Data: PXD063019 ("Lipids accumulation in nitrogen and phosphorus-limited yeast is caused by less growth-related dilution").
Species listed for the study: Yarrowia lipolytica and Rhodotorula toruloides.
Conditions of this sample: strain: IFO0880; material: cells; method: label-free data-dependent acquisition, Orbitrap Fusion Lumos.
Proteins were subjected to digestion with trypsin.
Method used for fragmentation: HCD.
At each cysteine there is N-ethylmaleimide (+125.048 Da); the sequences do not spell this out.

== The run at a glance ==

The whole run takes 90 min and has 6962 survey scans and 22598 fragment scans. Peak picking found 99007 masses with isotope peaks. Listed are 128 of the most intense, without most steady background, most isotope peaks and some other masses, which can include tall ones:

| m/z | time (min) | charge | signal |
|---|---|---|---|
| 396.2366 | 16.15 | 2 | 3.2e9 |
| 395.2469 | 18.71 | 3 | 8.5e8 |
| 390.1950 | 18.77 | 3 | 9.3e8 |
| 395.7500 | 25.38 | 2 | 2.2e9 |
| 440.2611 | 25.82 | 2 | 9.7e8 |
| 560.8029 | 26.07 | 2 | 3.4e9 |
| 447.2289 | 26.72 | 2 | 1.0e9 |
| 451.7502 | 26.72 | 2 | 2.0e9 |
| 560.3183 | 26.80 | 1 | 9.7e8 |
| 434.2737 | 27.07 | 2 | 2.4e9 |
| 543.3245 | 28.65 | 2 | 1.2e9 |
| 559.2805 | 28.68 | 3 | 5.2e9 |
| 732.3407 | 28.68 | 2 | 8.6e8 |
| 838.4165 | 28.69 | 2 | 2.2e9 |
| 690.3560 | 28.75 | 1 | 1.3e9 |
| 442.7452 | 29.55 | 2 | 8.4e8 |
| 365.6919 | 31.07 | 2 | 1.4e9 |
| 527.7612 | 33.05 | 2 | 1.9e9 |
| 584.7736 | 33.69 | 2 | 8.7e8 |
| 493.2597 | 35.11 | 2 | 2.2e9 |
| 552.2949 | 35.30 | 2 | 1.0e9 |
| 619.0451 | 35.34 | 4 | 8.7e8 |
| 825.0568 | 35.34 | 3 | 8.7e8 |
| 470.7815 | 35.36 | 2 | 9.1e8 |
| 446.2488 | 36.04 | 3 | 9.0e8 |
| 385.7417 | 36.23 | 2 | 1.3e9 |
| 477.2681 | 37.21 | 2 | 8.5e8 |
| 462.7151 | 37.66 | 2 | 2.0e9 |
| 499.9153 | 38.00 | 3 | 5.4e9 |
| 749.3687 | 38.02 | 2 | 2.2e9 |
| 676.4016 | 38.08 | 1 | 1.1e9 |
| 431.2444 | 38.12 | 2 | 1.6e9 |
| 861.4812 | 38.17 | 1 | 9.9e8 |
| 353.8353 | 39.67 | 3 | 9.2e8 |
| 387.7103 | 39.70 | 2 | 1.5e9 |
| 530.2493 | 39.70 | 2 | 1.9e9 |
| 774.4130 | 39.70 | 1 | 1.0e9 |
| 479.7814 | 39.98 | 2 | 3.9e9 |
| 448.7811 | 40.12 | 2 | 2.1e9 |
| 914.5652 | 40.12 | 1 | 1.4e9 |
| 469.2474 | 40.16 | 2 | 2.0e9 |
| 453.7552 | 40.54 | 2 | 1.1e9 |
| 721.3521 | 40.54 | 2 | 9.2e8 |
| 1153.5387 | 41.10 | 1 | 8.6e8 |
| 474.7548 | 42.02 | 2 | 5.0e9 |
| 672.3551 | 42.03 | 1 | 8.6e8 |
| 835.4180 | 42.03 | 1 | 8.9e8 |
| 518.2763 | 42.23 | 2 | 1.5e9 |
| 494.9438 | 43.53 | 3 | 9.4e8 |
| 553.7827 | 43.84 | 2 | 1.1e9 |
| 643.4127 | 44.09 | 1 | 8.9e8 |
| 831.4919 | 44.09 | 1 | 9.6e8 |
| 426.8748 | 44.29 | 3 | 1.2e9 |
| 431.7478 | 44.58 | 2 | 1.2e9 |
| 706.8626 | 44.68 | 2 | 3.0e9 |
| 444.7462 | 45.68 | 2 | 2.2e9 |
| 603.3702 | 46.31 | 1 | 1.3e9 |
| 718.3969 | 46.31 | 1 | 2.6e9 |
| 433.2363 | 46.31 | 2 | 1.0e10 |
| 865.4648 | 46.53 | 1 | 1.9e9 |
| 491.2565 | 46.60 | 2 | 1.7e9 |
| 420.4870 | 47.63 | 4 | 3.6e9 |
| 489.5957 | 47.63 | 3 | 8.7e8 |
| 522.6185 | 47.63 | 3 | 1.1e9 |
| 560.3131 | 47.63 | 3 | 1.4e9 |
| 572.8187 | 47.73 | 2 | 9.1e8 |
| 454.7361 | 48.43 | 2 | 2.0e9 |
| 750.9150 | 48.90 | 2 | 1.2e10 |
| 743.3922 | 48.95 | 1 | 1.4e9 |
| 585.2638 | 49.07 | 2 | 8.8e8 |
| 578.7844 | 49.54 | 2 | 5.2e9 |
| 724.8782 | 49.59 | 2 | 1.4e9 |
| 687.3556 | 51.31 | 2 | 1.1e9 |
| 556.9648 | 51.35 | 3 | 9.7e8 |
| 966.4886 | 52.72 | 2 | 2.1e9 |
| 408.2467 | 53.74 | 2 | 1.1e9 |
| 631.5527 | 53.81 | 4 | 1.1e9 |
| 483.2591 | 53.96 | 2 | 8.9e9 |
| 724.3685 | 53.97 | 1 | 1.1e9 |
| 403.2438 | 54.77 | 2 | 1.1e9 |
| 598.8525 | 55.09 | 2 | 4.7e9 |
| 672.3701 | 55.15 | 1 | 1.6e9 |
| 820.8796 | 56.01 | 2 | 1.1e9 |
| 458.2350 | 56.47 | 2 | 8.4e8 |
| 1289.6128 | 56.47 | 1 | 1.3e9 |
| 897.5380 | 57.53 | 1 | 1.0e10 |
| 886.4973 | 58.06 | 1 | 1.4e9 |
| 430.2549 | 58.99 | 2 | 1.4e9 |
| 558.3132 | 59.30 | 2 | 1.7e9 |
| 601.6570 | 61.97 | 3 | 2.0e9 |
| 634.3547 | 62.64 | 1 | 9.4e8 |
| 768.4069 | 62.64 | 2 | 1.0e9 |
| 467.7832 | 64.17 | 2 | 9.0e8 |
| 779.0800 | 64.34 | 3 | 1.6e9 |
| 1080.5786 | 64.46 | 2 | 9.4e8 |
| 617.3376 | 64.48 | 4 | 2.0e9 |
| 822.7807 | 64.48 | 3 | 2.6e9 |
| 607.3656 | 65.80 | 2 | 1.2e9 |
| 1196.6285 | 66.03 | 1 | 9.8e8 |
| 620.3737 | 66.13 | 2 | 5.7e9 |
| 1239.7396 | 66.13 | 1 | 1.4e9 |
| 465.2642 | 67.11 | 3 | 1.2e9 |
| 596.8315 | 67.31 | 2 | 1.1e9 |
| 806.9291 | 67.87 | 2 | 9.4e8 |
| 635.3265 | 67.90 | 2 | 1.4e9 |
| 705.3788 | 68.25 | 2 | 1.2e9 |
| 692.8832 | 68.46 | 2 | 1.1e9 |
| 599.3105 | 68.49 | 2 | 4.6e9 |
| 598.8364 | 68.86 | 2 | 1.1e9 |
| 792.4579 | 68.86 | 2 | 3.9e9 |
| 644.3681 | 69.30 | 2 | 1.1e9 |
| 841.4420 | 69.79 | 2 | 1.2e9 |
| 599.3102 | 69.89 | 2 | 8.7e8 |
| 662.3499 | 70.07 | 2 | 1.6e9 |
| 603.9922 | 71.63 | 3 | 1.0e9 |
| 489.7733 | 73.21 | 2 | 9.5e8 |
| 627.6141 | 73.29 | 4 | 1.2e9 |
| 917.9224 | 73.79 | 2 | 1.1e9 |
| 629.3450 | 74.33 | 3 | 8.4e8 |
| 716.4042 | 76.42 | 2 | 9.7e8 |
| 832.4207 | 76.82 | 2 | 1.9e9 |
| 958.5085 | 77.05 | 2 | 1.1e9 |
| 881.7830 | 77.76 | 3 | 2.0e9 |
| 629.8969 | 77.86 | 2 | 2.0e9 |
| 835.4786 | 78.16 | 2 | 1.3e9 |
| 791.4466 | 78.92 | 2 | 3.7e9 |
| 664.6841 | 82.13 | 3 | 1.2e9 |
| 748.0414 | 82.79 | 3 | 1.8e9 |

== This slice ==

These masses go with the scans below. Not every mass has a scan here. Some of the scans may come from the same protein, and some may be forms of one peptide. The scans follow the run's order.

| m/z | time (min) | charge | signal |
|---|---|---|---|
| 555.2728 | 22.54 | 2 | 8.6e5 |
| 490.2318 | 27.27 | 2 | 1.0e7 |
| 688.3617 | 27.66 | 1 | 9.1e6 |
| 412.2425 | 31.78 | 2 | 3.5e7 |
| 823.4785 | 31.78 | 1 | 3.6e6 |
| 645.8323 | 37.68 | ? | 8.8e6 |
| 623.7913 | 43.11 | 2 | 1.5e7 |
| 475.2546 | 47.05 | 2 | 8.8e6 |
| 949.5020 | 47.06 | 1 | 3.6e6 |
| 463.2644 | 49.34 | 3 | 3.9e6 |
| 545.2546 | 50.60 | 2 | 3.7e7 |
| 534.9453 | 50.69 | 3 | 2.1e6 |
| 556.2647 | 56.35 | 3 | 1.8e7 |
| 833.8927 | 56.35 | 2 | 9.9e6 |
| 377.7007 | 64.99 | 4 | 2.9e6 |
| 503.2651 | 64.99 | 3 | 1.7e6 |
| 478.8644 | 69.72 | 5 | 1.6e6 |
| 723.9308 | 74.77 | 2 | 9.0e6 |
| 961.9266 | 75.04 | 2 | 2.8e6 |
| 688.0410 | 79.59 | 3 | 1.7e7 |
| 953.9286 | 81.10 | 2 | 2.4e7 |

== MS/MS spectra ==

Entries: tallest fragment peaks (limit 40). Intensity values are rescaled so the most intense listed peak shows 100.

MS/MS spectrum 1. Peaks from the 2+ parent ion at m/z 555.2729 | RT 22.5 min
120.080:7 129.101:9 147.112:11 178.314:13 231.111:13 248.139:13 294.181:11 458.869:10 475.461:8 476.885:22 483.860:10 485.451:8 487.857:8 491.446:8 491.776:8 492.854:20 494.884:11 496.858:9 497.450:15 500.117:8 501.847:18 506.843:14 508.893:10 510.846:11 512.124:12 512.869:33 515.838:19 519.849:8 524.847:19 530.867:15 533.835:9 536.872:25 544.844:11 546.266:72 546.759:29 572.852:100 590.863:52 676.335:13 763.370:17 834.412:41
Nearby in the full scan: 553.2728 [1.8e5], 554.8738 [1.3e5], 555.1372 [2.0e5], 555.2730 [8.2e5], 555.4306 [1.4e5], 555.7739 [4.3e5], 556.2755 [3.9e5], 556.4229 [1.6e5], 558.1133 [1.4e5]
Sequences that fit:
1) QFASSSHAFK - 0.80
Fragment assignments: y1 (147.11), y2 (294.18), y6 (676.34), y7 (763.37), y8 (834.41), y1-H2O (129.10), a2 (248.14), prec-H2O(2+) (546.27), prec-NH3(2+) (546.76), imm F (120.08)

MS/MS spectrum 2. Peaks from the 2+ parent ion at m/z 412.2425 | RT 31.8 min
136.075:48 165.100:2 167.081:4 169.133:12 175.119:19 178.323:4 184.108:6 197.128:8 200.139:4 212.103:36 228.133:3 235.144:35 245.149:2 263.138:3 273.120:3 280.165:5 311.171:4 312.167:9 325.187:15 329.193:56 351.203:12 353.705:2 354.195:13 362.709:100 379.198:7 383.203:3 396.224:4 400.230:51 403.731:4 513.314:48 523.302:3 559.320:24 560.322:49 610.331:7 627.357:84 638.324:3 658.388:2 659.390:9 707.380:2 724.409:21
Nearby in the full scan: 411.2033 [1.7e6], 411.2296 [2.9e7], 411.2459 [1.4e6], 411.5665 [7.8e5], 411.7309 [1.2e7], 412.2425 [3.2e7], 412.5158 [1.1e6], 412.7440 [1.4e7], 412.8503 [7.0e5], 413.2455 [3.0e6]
Sequences that fit:
1) VPNLAPGR - 0.99
Fragment assignments: y1 (175.12), y3 (329.19), y4 (400.23), y5 (513.31), y6 (627.36), y7 (724.41), y7(2+) (362.71), b2 (197.13), b3 (311.17), y3-NH3 (312.17), y4-NH3 (383.20), y6-NH3 (610.33), y7-NH3 (707.38), y7-NH3(2+) (354.20), a2 (169.13), prec-NH3(2+) (403.73), internal PN-CO (184.11), internal NL-CO (200.14), internal PN (212.10), internal NL (228.13), internal PNL (325.19), internal PNLA (396.22)

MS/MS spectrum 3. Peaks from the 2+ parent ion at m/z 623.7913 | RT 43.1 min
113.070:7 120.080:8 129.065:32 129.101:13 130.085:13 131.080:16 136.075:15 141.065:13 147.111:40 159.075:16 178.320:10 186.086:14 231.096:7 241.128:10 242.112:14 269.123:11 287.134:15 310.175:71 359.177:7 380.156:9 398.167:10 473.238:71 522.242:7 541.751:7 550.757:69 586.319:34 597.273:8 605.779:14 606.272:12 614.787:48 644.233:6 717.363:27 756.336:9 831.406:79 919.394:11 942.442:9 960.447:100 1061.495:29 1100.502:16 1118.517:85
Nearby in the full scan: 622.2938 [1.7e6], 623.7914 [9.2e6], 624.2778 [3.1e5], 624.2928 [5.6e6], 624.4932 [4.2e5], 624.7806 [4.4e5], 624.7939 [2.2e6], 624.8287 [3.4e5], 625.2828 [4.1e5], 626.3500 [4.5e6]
Sequences that fit:
1) GAGTENMLYYK - 0.99
Fragment assignments: y1 (147.11), y2 (310.18), y3 (473.24), y4 (586.32), y5 (717.36), y6 (831.41), y7 (960.45), y8 (1061.50), y9 (1118.52), b2 (129.07), b3 (186.09), b4 (287.13), y1-H2O (129.10), y1-NH3 (130.09), y7-H2O (942.44), y8-H2O(2+) (522.24), y9-H2O (1100.50), y9-H2O(2+) (550.76), b4-H2O (269.12), b5-H2O (398.17), b7-NH3 (644.23), b8-H2O (756.34), b9-H2O (919.39), prec-H2O(2+) (614.79), internal GT-CO (131.08), internal GT-H2O (141.07), internal GT (159.08), internal TE (231.10), internal NML (359.18), imm Y (136.08)

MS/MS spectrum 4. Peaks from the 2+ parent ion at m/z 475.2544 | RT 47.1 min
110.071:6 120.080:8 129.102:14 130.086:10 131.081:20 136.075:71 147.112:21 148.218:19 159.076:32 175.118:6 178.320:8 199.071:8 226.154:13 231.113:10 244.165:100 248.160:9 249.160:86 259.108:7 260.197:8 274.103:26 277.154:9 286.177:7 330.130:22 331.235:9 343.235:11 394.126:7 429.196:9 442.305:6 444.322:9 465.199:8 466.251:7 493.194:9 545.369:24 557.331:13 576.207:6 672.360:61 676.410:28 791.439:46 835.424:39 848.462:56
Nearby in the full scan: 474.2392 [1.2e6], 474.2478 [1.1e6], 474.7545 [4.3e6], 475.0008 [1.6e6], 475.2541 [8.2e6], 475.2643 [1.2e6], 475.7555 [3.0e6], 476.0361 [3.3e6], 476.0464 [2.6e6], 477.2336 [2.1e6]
Sequences that fit:
1) TGDMTLALK - 0.99
Fragment assignments: y1 (147.11), y2 (260.20), y3 (331.24), y4 (444.32), y5 (545.37), y6 (676.41), y7 (791.44), y8 (848.46), b2 (159.08), b3 (274.10), y1-H2O (129.10), y1-NH3 (130.09), a2 (131.08), prec-H2O(2+) (466.25), internal TLA (286.18)
Likely co-fragmented peptide: LYDDVVPK (2+), giving y2 (244.17), b2 (277.15), y3 (343.24), y4 (442.31), y5 (557.33), y6 (672.36), y7 (835.42)

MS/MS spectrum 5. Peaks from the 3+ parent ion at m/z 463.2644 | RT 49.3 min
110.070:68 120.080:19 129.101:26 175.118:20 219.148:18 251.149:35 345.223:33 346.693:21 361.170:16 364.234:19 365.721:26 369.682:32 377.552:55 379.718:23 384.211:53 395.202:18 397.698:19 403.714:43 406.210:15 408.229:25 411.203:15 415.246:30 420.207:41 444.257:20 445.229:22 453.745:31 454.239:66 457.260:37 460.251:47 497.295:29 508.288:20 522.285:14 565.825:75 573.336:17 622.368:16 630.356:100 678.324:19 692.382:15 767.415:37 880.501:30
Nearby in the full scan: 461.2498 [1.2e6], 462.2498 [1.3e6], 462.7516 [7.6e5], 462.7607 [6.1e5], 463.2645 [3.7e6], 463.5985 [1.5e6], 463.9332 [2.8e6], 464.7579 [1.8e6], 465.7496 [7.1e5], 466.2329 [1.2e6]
Sequences that fit:
1) GSLHLIHGLDVAR - 0.99
Fragment assignments: y1 (175.12), y3 (345.22), y4 (460.25), y5 (573.34), y6 (630.36), y7 (767.42), y7(2+) (384.21), y8 (880.50), y9(2+) (497.30), y10(2+) (565.83), y10(3+) (377.55), y11(2+) (622.37), y11(3+) (415.25), y12(3+) (444.26), b4 (395.20), b5 (508.29), b7(2+) (379.72), b8(2+) (408.23), b10(2+) (522.29), prec-H2O(3+) (457.26), internal LH (251.15), internal LHL (364.23), imm H (110.07)

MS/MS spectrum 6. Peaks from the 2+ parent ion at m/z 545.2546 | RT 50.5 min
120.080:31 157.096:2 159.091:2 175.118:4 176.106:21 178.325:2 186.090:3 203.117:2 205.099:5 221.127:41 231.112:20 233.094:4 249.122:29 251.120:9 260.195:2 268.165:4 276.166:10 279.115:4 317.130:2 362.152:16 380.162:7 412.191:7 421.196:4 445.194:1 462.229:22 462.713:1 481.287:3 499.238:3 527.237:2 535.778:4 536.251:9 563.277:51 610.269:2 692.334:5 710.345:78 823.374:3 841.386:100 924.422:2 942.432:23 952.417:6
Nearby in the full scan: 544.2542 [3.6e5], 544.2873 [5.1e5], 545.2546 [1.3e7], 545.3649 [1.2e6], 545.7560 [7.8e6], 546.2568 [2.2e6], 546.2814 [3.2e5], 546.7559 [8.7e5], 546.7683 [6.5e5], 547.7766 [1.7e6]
Sequences that fit:
1) FTMFTGETR - 0.99
Fragment assignments: y1 (175.12), y2 (276.17), y4 (462.23), y5 (563.28), y6 (710.35), y7 (841.39), y7(2+) (421.20), y8 (942.43), b2 (249.12), b3 (380.16), y6-H2O (692.33), y7-H2O (823.37), y7-H2O(2+) (412.19), y8-H2O (924.42), y8-H2O(2+) (462.71), b2-H2O (231.11), b3-H2O (362.15), b5-H2O (610.27), a2 (221.13), prec-H2O(2+) (536.25), internal TM-CO (205.10), internal TM (233.09), internal MF-CO (251.12), internal MF (279.12), imm F (120.08)

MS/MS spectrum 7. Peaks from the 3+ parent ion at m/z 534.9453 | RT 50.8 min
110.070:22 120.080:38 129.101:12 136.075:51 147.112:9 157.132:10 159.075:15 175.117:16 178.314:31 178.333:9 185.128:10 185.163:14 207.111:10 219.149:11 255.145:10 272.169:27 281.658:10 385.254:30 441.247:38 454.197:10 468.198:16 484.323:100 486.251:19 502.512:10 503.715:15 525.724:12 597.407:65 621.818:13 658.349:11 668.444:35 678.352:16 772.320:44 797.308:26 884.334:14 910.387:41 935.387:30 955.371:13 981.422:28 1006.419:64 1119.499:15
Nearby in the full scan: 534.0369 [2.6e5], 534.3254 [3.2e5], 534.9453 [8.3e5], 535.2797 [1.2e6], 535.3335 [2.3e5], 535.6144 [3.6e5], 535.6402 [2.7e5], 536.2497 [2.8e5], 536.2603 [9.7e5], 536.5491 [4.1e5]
Sequences that fit:
1) GREQEGDYAIVIPR - 0.99
Fragment assignments: y1 (175.12), y2 (272.17), y3 (385.25), y4 (484.32), y5 (597.41), y6 (668.44), b7 (772.32), b8 (935.39), b8(2+) (468.20), b9 (1006.42), b9(2+) (503.72), b10 (1119.50), y2-NH3 (255.15), y11-H2O(2+) (621.82), b4-NH3 (454.20), internal AI-CO (157.13), internal AI (185.13), imm Y (136.08)

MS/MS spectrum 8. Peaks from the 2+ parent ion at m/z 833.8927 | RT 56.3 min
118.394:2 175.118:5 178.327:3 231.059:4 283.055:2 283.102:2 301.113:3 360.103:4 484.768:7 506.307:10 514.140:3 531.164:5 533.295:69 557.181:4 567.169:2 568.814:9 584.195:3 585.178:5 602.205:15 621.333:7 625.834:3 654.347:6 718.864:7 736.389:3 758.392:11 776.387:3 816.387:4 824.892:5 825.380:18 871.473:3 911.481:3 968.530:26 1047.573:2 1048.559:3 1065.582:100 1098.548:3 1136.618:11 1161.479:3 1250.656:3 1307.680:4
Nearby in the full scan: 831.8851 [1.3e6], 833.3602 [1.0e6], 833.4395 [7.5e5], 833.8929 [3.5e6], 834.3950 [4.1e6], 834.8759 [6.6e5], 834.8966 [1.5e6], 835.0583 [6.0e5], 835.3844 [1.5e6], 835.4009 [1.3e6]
Sequences that fit:
1) DDEGNAPPLHDAFLR - 0.99
Fragment assignments: y1 (175.12), y4 (506.31), y5 (621.33), y6 (758.39), y7 (871.47), y8 (968.53), y8(2+) (484.77), y9 (1065.58), y9(2+) (533.30), y10 (1136.62), y10(2+) (568.81), y11 (1250.66), y11(2+) (625.83), y12 (1307.68), y12(2+) (654.35), y13(2+) (718.86), y14(2+) (776.39), b2 (231.06), b3 (360.10), b5 (531.16), b6 (602.21), b11 (1161.48), y9-H2O (1047.57), y9-NH3 (1048.56), b5-NH3 (514.14), b6-H2O (584.20), b6-NH3 (585.18), prec-H2O(2+) (824.89), prec-NH3(2+) (825.38), internal EGN-H2O (283.10), internal EGN (301.11)

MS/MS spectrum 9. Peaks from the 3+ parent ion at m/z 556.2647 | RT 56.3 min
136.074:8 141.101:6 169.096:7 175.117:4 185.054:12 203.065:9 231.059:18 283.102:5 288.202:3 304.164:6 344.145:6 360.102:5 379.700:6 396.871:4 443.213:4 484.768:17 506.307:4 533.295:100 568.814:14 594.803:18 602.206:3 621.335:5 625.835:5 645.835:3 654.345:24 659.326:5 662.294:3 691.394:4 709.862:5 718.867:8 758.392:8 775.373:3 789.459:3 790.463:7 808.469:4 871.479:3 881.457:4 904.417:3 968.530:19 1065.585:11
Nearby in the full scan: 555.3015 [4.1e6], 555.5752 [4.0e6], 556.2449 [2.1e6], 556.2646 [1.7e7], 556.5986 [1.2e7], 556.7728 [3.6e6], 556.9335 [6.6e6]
The same neutral mass as scan 8, in a different charge state and at about the same time. Shared peaks include scan 8's y8, y8(2+), y9, y9(2+), y10(2+), y11(2+), y12(2+) and y13(2+).
Sequences that fit:
1) DDEGNAPPLHDAFLR - 0.99
Fragment assignments: y1 (175.12), y2 (288.20), y4 (506.31), y5 (621.34), y6 (758.39), y6(2+) (379.70), y7 (871.48), y8 (968.53), y8(2+) (484.77), y9 (1065.59), y9(2+) (533.30), y10(2+) (568.81), y11(2+) (625.84), y12(2+) (654.35), y13(2+) (718.87), b2 (231.06), b3 (360.10), b6 (602.21), y12-NH3(2+) (645.84), y13-H2O(2+) (709.86), a2 (203.07), internal AP-CO (141.10), internal AP (169.10)

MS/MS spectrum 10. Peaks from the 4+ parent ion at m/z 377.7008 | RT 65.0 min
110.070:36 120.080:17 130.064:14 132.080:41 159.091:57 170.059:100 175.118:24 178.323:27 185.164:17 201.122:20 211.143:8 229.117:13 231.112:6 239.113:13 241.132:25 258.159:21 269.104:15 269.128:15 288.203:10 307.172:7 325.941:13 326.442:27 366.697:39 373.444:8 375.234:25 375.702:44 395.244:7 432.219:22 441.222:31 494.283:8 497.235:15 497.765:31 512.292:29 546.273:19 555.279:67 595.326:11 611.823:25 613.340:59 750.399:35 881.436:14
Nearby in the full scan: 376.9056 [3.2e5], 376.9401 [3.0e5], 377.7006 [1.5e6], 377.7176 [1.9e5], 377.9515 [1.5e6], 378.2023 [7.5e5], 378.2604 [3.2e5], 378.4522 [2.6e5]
Sequences that fit:
1) WVLDLMHTHSIR - 0.99
Fragment assignments: y1 (175.12), y2 (288.20), y3 (375.23), y4 (512.29), y5 (613.34), y5(2+) (307.17), y6 (750.40), y6(2+) (375.70), y7 (881.44), y7(2+) (441.22), y8(2+) (497.77), y9(2+) (555.28), y10(2+) (611.82), y4-H2O (494.28), y5-H2O (595.33), y6-H2O(2+) (366.70), y7-H2O(2+) (432.22), y9-H2O(2+) (546.27), a2 (258.16), prec-NH3(4+) (373.44), internal SI (201.12), internal LD (229.12), internal HT (239.11), internal MH (269.10), imm H (110.07), imm W (159.09)

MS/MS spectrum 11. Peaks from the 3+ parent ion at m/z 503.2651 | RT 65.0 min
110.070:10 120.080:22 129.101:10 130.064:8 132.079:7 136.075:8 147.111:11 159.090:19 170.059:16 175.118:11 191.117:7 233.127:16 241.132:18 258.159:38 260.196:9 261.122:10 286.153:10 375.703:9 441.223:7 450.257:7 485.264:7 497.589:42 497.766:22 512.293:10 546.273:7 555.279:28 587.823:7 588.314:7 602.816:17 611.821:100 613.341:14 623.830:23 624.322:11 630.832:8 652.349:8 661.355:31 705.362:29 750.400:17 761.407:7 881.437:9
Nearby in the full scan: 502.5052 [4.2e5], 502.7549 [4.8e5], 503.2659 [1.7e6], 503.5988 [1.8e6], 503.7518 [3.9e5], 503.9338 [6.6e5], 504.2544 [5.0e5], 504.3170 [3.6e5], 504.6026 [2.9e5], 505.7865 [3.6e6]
The same neutral mass as scan 10, in a different charge state and at about the same time. Recurring here: scan 10's y5, y6, y6(2+), y7, y7(2+), y8(2+), y9(2+) and y10(2+).
Sequences that fit:
1) WVLDLMHTHSIR - 0.99
Fragment assignments: y1 (175.12), y4 (512.29), y5 (613.34), y6 (750.40), y6(2+) (375.70), y7 (881.44), y7(2+) (441.22), y8(2+) (497.77), y9(2+) (555.28), y10(2+) (611.82), y11(2+) (661.36), b2 (286.15), y9-H2O(2+) (546.27), y10-H2O(2+) (602.82), y11-H2O(2+) (652.35), a2 (258.16), prec-NH3(3+) (497.59), imm H (110.07), imm W (159.09)

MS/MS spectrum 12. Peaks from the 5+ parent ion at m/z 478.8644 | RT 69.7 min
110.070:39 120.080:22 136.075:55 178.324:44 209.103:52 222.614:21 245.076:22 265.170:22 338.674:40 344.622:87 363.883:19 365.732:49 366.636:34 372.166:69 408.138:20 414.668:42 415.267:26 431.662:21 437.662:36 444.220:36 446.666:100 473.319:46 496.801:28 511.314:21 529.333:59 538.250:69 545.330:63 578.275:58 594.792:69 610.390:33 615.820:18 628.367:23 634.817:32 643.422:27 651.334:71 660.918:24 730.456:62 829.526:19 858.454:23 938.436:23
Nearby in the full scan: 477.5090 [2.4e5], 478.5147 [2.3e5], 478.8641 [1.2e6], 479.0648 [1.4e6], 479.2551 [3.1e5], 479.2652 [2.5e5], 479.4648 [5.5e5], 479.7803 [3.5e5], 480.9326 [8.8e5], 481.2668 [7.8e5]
Sequences that fit:
1) ATRDPYYAHLLPYVSGLGLRK - 0.99
Fragment assignments: y4 (473.32), y6 (643.42), y7 (730.46), y7(2+) (365.73), y8 (829.53), y8(2+) (415.27), y9(2+) (496.80), y10(2+) (545.33), y10(3+) (363.88), b4 (444.22), b4(2+) (222.61), b8 (938.44), b9(2+) (538.25), b10(2+) (594.79), b11(2+) (651.33), internal AH (209.10), internal YAH (372.17), imm H (110.07), imm Y (136.08)

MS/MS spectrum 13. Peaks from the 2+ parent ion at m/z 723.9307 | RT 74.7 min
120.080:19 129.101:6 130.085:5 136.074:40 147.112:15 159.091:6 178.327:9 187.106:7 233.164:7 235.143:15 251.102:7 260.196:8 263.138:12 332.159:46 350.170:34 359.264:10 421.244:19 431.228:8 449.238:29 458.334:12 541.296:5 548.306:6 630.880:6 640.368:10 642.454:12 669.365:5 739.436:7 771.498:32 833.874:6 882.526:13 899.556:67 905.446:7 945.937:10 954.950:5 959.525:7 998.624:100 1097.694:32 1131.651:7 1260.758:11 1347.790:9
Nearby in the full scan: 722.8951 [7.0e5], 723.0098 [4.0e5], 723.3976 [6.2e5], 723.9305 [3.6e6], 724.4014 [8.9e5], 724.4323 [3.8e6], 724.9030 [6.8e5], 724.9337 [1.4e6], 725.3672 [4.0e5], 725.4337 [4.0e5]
Sequences that fit:
1) VSYVVQEAIVVIK - 0.99
Fragment assignments: y1 (147.11), y2 (260.20), y3 (359.26), y4 (458.33), y6 (642.45), y7 (771.50), y8 (899.56), y9 (998.62), y10 (1097.69), y11 (1260.76), y11(2+) (630.88), y12 (1347.79), b2 (187.11), b3 (350.17), b4 (449.24), b5 (548.31), y1-H2O (129.10), y1-NH3 (130.09), y8-NH3 (882.53), b3-H2O (332.16), b4-H2O (431.23), a4 (421.24), internal YV-CO (235.14), internal SY (251.10), internal YV (263.14), imm Y (136.07)

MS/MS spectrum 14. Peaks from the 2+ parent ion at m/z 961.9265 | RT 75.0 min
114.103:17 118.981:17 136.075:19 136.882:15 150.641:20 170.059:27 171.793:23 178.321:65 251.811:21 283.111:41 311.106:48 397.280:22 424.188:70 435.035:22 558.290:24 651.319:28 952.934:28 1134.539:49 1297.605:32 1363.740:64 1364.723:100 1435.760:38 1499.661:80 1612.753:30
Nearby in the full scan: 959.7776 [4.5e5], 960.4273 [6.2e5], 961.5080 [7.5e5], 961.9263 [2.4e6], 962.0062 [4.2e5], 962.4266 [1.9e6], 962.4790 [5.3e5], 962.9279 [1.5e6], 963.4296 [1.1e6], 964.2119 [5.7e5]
Sequences that fit:
1) M[Oxidation]YLSDYTSAIADEWNK - 0.45
2) M[Oxidation]YLSDYTSALADEWNK - 0.45
Fragment assignments (top candidate): y10 (1134.54), y11 (1297.61), y13 (1499.66), y14 (1612.75), b2 (311.11), b3 (424.19), a2 (283.11), imm Y (136.08)

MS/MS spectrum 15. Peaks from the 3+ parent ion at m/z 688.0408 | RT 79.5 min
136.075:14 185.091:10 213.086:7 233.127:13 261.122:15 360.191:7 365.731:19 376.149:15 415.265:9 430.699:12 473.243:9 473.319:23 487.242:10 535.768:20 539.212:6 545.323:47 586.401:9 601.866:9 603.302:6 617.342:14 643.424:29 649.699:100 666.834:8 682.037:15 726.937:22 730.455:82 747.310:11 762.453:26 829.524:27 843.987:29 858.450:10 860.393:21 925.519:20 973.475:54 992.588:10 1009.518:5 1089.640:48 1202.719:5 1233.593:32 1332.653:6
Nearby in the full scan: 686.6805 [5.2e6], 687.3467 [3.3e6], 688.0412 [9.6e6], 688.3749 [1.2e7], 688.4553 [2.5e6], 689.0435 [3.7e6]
Against scan 12, this peptide measures about 328.19 Da lighter. The peaks in common include scan 12's y4, y6, y7, y7(2+), y8, y8(2+) and y10(2+). Shifted by that mass, divided by the ion's charge: scan 12's b10(2+) to 430.70 (b7(2+) here), b11(2+) to 487.24 (b8(2+) here).
Sequences that fit:
1) DPYYAHLLPYVSGLGLRK - 0.98
Fragment assignments: y4 (473.32), y5 (586.40), y6 (643.42), y7 (730.46), y7(2+) (365.73), y8 (829.52), y8(2+) (415.27), y9 (992.59), y10 (1089.64), y10(2+) (545.32), y11 (1202.72), y11(2+) (601.87), y13(2+) (726.94), y14(2+) (762.45), y15(2+) (843.99), y16(2+) (925.52), y17(3+) (649.70), b2 (213.09), b3 (376.15), b4 (539.21), b6 (747.31), b7 (860.39), b7(2+) (430.70), b8 (973.48), b8(2+) (487.24), b9(2+) (535.77), b10 (1233.59), b11 (1332.65), b11(2+) (666.83), a2 (185.09), prec-H2O(3+) (682.04), internal PY-CO (233.13), internal PY (261.12), internal PYV (360.19), imm Y (136.08)

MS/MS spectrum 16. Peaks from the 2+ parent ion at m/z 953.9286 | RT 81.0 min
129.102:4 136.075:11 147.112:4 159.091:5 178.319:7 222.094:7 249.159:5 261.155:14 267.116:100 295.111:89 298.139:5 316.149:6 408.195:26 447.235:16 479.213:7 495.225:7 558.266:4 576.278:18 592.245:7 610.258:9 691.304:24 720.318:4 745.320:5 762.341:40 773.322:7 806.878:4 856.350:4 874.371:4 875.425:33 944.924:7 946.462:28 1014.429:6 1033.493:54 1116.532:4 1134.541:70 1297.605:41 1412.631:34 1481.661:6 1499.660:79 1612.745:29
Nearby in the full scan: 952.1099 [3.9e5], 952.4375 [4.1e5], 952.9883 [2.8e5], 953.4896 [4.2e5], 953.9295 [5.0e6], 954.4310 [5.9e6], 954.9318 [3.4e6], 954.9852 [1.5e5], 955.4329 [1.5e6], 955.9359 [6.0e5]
Sequences that fit:
1) MYLSDYTSAIADEWNK - 0.50
2) MYLSDYTSALADEWNK - 0.50
Fragment assignments (top candidate): y1 (147.11), y2 (261.16), y3 (447.24), y4 (576.28), y5 (691.30), y6 (762.34), y7 (875.43), y8 (946.46), y9 (1033.49), y10 (1134.54), y11 (1297.61), y12 (1412.63), y13 (1499.66), y14 (1612.75), y14(2+) (806.88), b2 (295.11), b3 (408.20), b4 (495.23), b5 (610.26), b6 (773.32), b7 (874.37), y1-H2O (129.10), y4-H2O (558.27), y6-NH3 (745.32), y10-H2O (1116.53), y13-H2O (1481.66), b5-H2O (592.25), b7-H2O (856.35), b9-H2O (1014.43), a2 (267.12), prec-H2O(2+) (944.92), internal LSD-H2O (298.14), internal LSD (316.15), internal YLSD (479.21), imm Y (136.08), imm W (159.09)

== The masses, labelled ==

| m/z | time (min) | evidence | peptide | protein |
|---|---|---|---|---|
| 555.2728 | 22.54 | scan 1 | QFASSSHAFK (uncertain) | Myotubularin phosphatase domain-containing protein (A0A511KHN1), if the peptide is right |
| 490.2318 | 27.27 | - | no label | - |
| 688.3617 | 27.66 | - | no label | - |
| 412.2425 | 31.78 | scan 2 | VPNLAPGR | Transcription elongation factor SPT6 (A0A0K3CCM4) |
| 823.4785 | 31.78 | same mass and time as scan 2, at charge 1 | VPNLAPGR | Transcription elongation factor SPT6 (A0A0K3CCM4) |
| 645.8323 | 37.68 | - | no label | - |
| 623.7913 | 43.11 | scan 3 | GAGTENMLYYK | Myotubularin phosphatase domain-containing protein (A0A511KHN1) |
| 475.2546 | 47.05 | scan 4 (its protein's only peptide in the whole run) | TGDMTLALK | BY PROTMAP: gi|472582888|gb|EMS20550.1| tetratricopeptide repeat protein 9C [Rhodosporidium toruloides NP11] gi|647396783|emb|CDR39317.1| RHTO0S04e03862g1_1 [Rhodosporidium toruloides] (A0A0K3CJZ9) (rests on one peptide) |
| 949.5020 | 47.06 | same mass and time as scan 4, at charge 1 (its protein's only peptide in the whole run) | TGDMTLALK | BY PROTMAP: gi|472582888|gb|EMS20550.1| tetratricopeptide repeat protein 9C [Rhodosporidium toruloides NP11] gi|647396783|emb|CDR39317.1| RHTO0S04e03862g1_1 [Rhodosporidium toruloides] (A0A0K3CJZ9) (rests on one peptide) |
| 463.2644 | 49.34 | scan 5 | GSLHLIHGLDVAR | Uncharacterized protein (A0A0K3CIR1) |
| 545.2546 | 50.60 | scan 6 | FTMFTGETR | Transcription elongation factor SPT6 (A0A0K3CCM4) |
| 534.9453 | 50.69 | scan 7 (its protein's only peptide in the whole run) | GREQEGDYAIVIPR | Fe2OG dioxygenase domain-containing protein (A0A0K3C7M7) (rests on one peptide) |
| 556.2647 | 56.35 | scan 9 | DDEGNAPPLHDAFLR | Transcription elongation factor SPT6 (A0A0K3CCM4) |
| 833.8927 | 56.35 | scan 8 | DDEGNAPPLHDAFLR | Transcription elongation factor SPT6 (A0A0K3CCM4) |
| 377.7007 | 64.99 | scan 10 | WVLDLMHTHSIR | Uncharacterized protein (A0A0K3CIR1) |
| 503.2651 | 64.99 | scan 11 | WVLDLMHTHSIR | Uncharacterized protein (A0A0K3CIR1) |
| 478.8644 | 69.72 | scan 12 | ATRDPYYAHLLPYVSGLGLRK | Transcription elongation factor SPT6 (A0A0K3CCM4) |
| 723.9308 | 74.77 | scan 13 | VSYVVQEAIVVIK | a variant or close relative of Myotubularin phosphatase domain-containing protein (A0A511KHN1) |
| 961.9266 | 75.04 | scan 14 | M[Oxidation]YLSDYTSAIADEWNK (I or L uncertain) | Transcription elongation factor SPT6 (A0A0K3CCM4) |
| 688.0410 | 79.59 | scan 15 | DPYYAHLLPYVSGLGLRK | Transcription elongation factor SPT6 (A0A0K3CCM4) |
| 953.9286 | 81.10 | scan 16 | MYLSDYTSAIADEWNK (I or L uncertain) | Transcription elongation factor SPT6 (A0A0K3CCM4) |

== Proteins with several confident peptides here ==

- Scans 2, 6, 8, 9, 12, 14, 15 and 16: 6 peptides of Transcription elongation factor SPT6 (FGENESH: predicted gene_3.629, A0A0K3CCM4). These scans cover residues 329-343, 663-678, 953-973, 1135-1143 and 1457-1464 of its 1558 residues.
- Scans 3 and 13: 2 peptides of Myotubularin phosphatase domain-containing protein (Rt10032_c09g3899, A0A511KHN1) or of its close relatives. Scan 1 may belong here too.
- Scans 5, 10 and 11: 2 peptides of Uncharacterized protein (FGENESH: predicted gene_10.252, A0A0K3CIR1). These scans cover residues 222-234 and 298-309 of its 345 residues.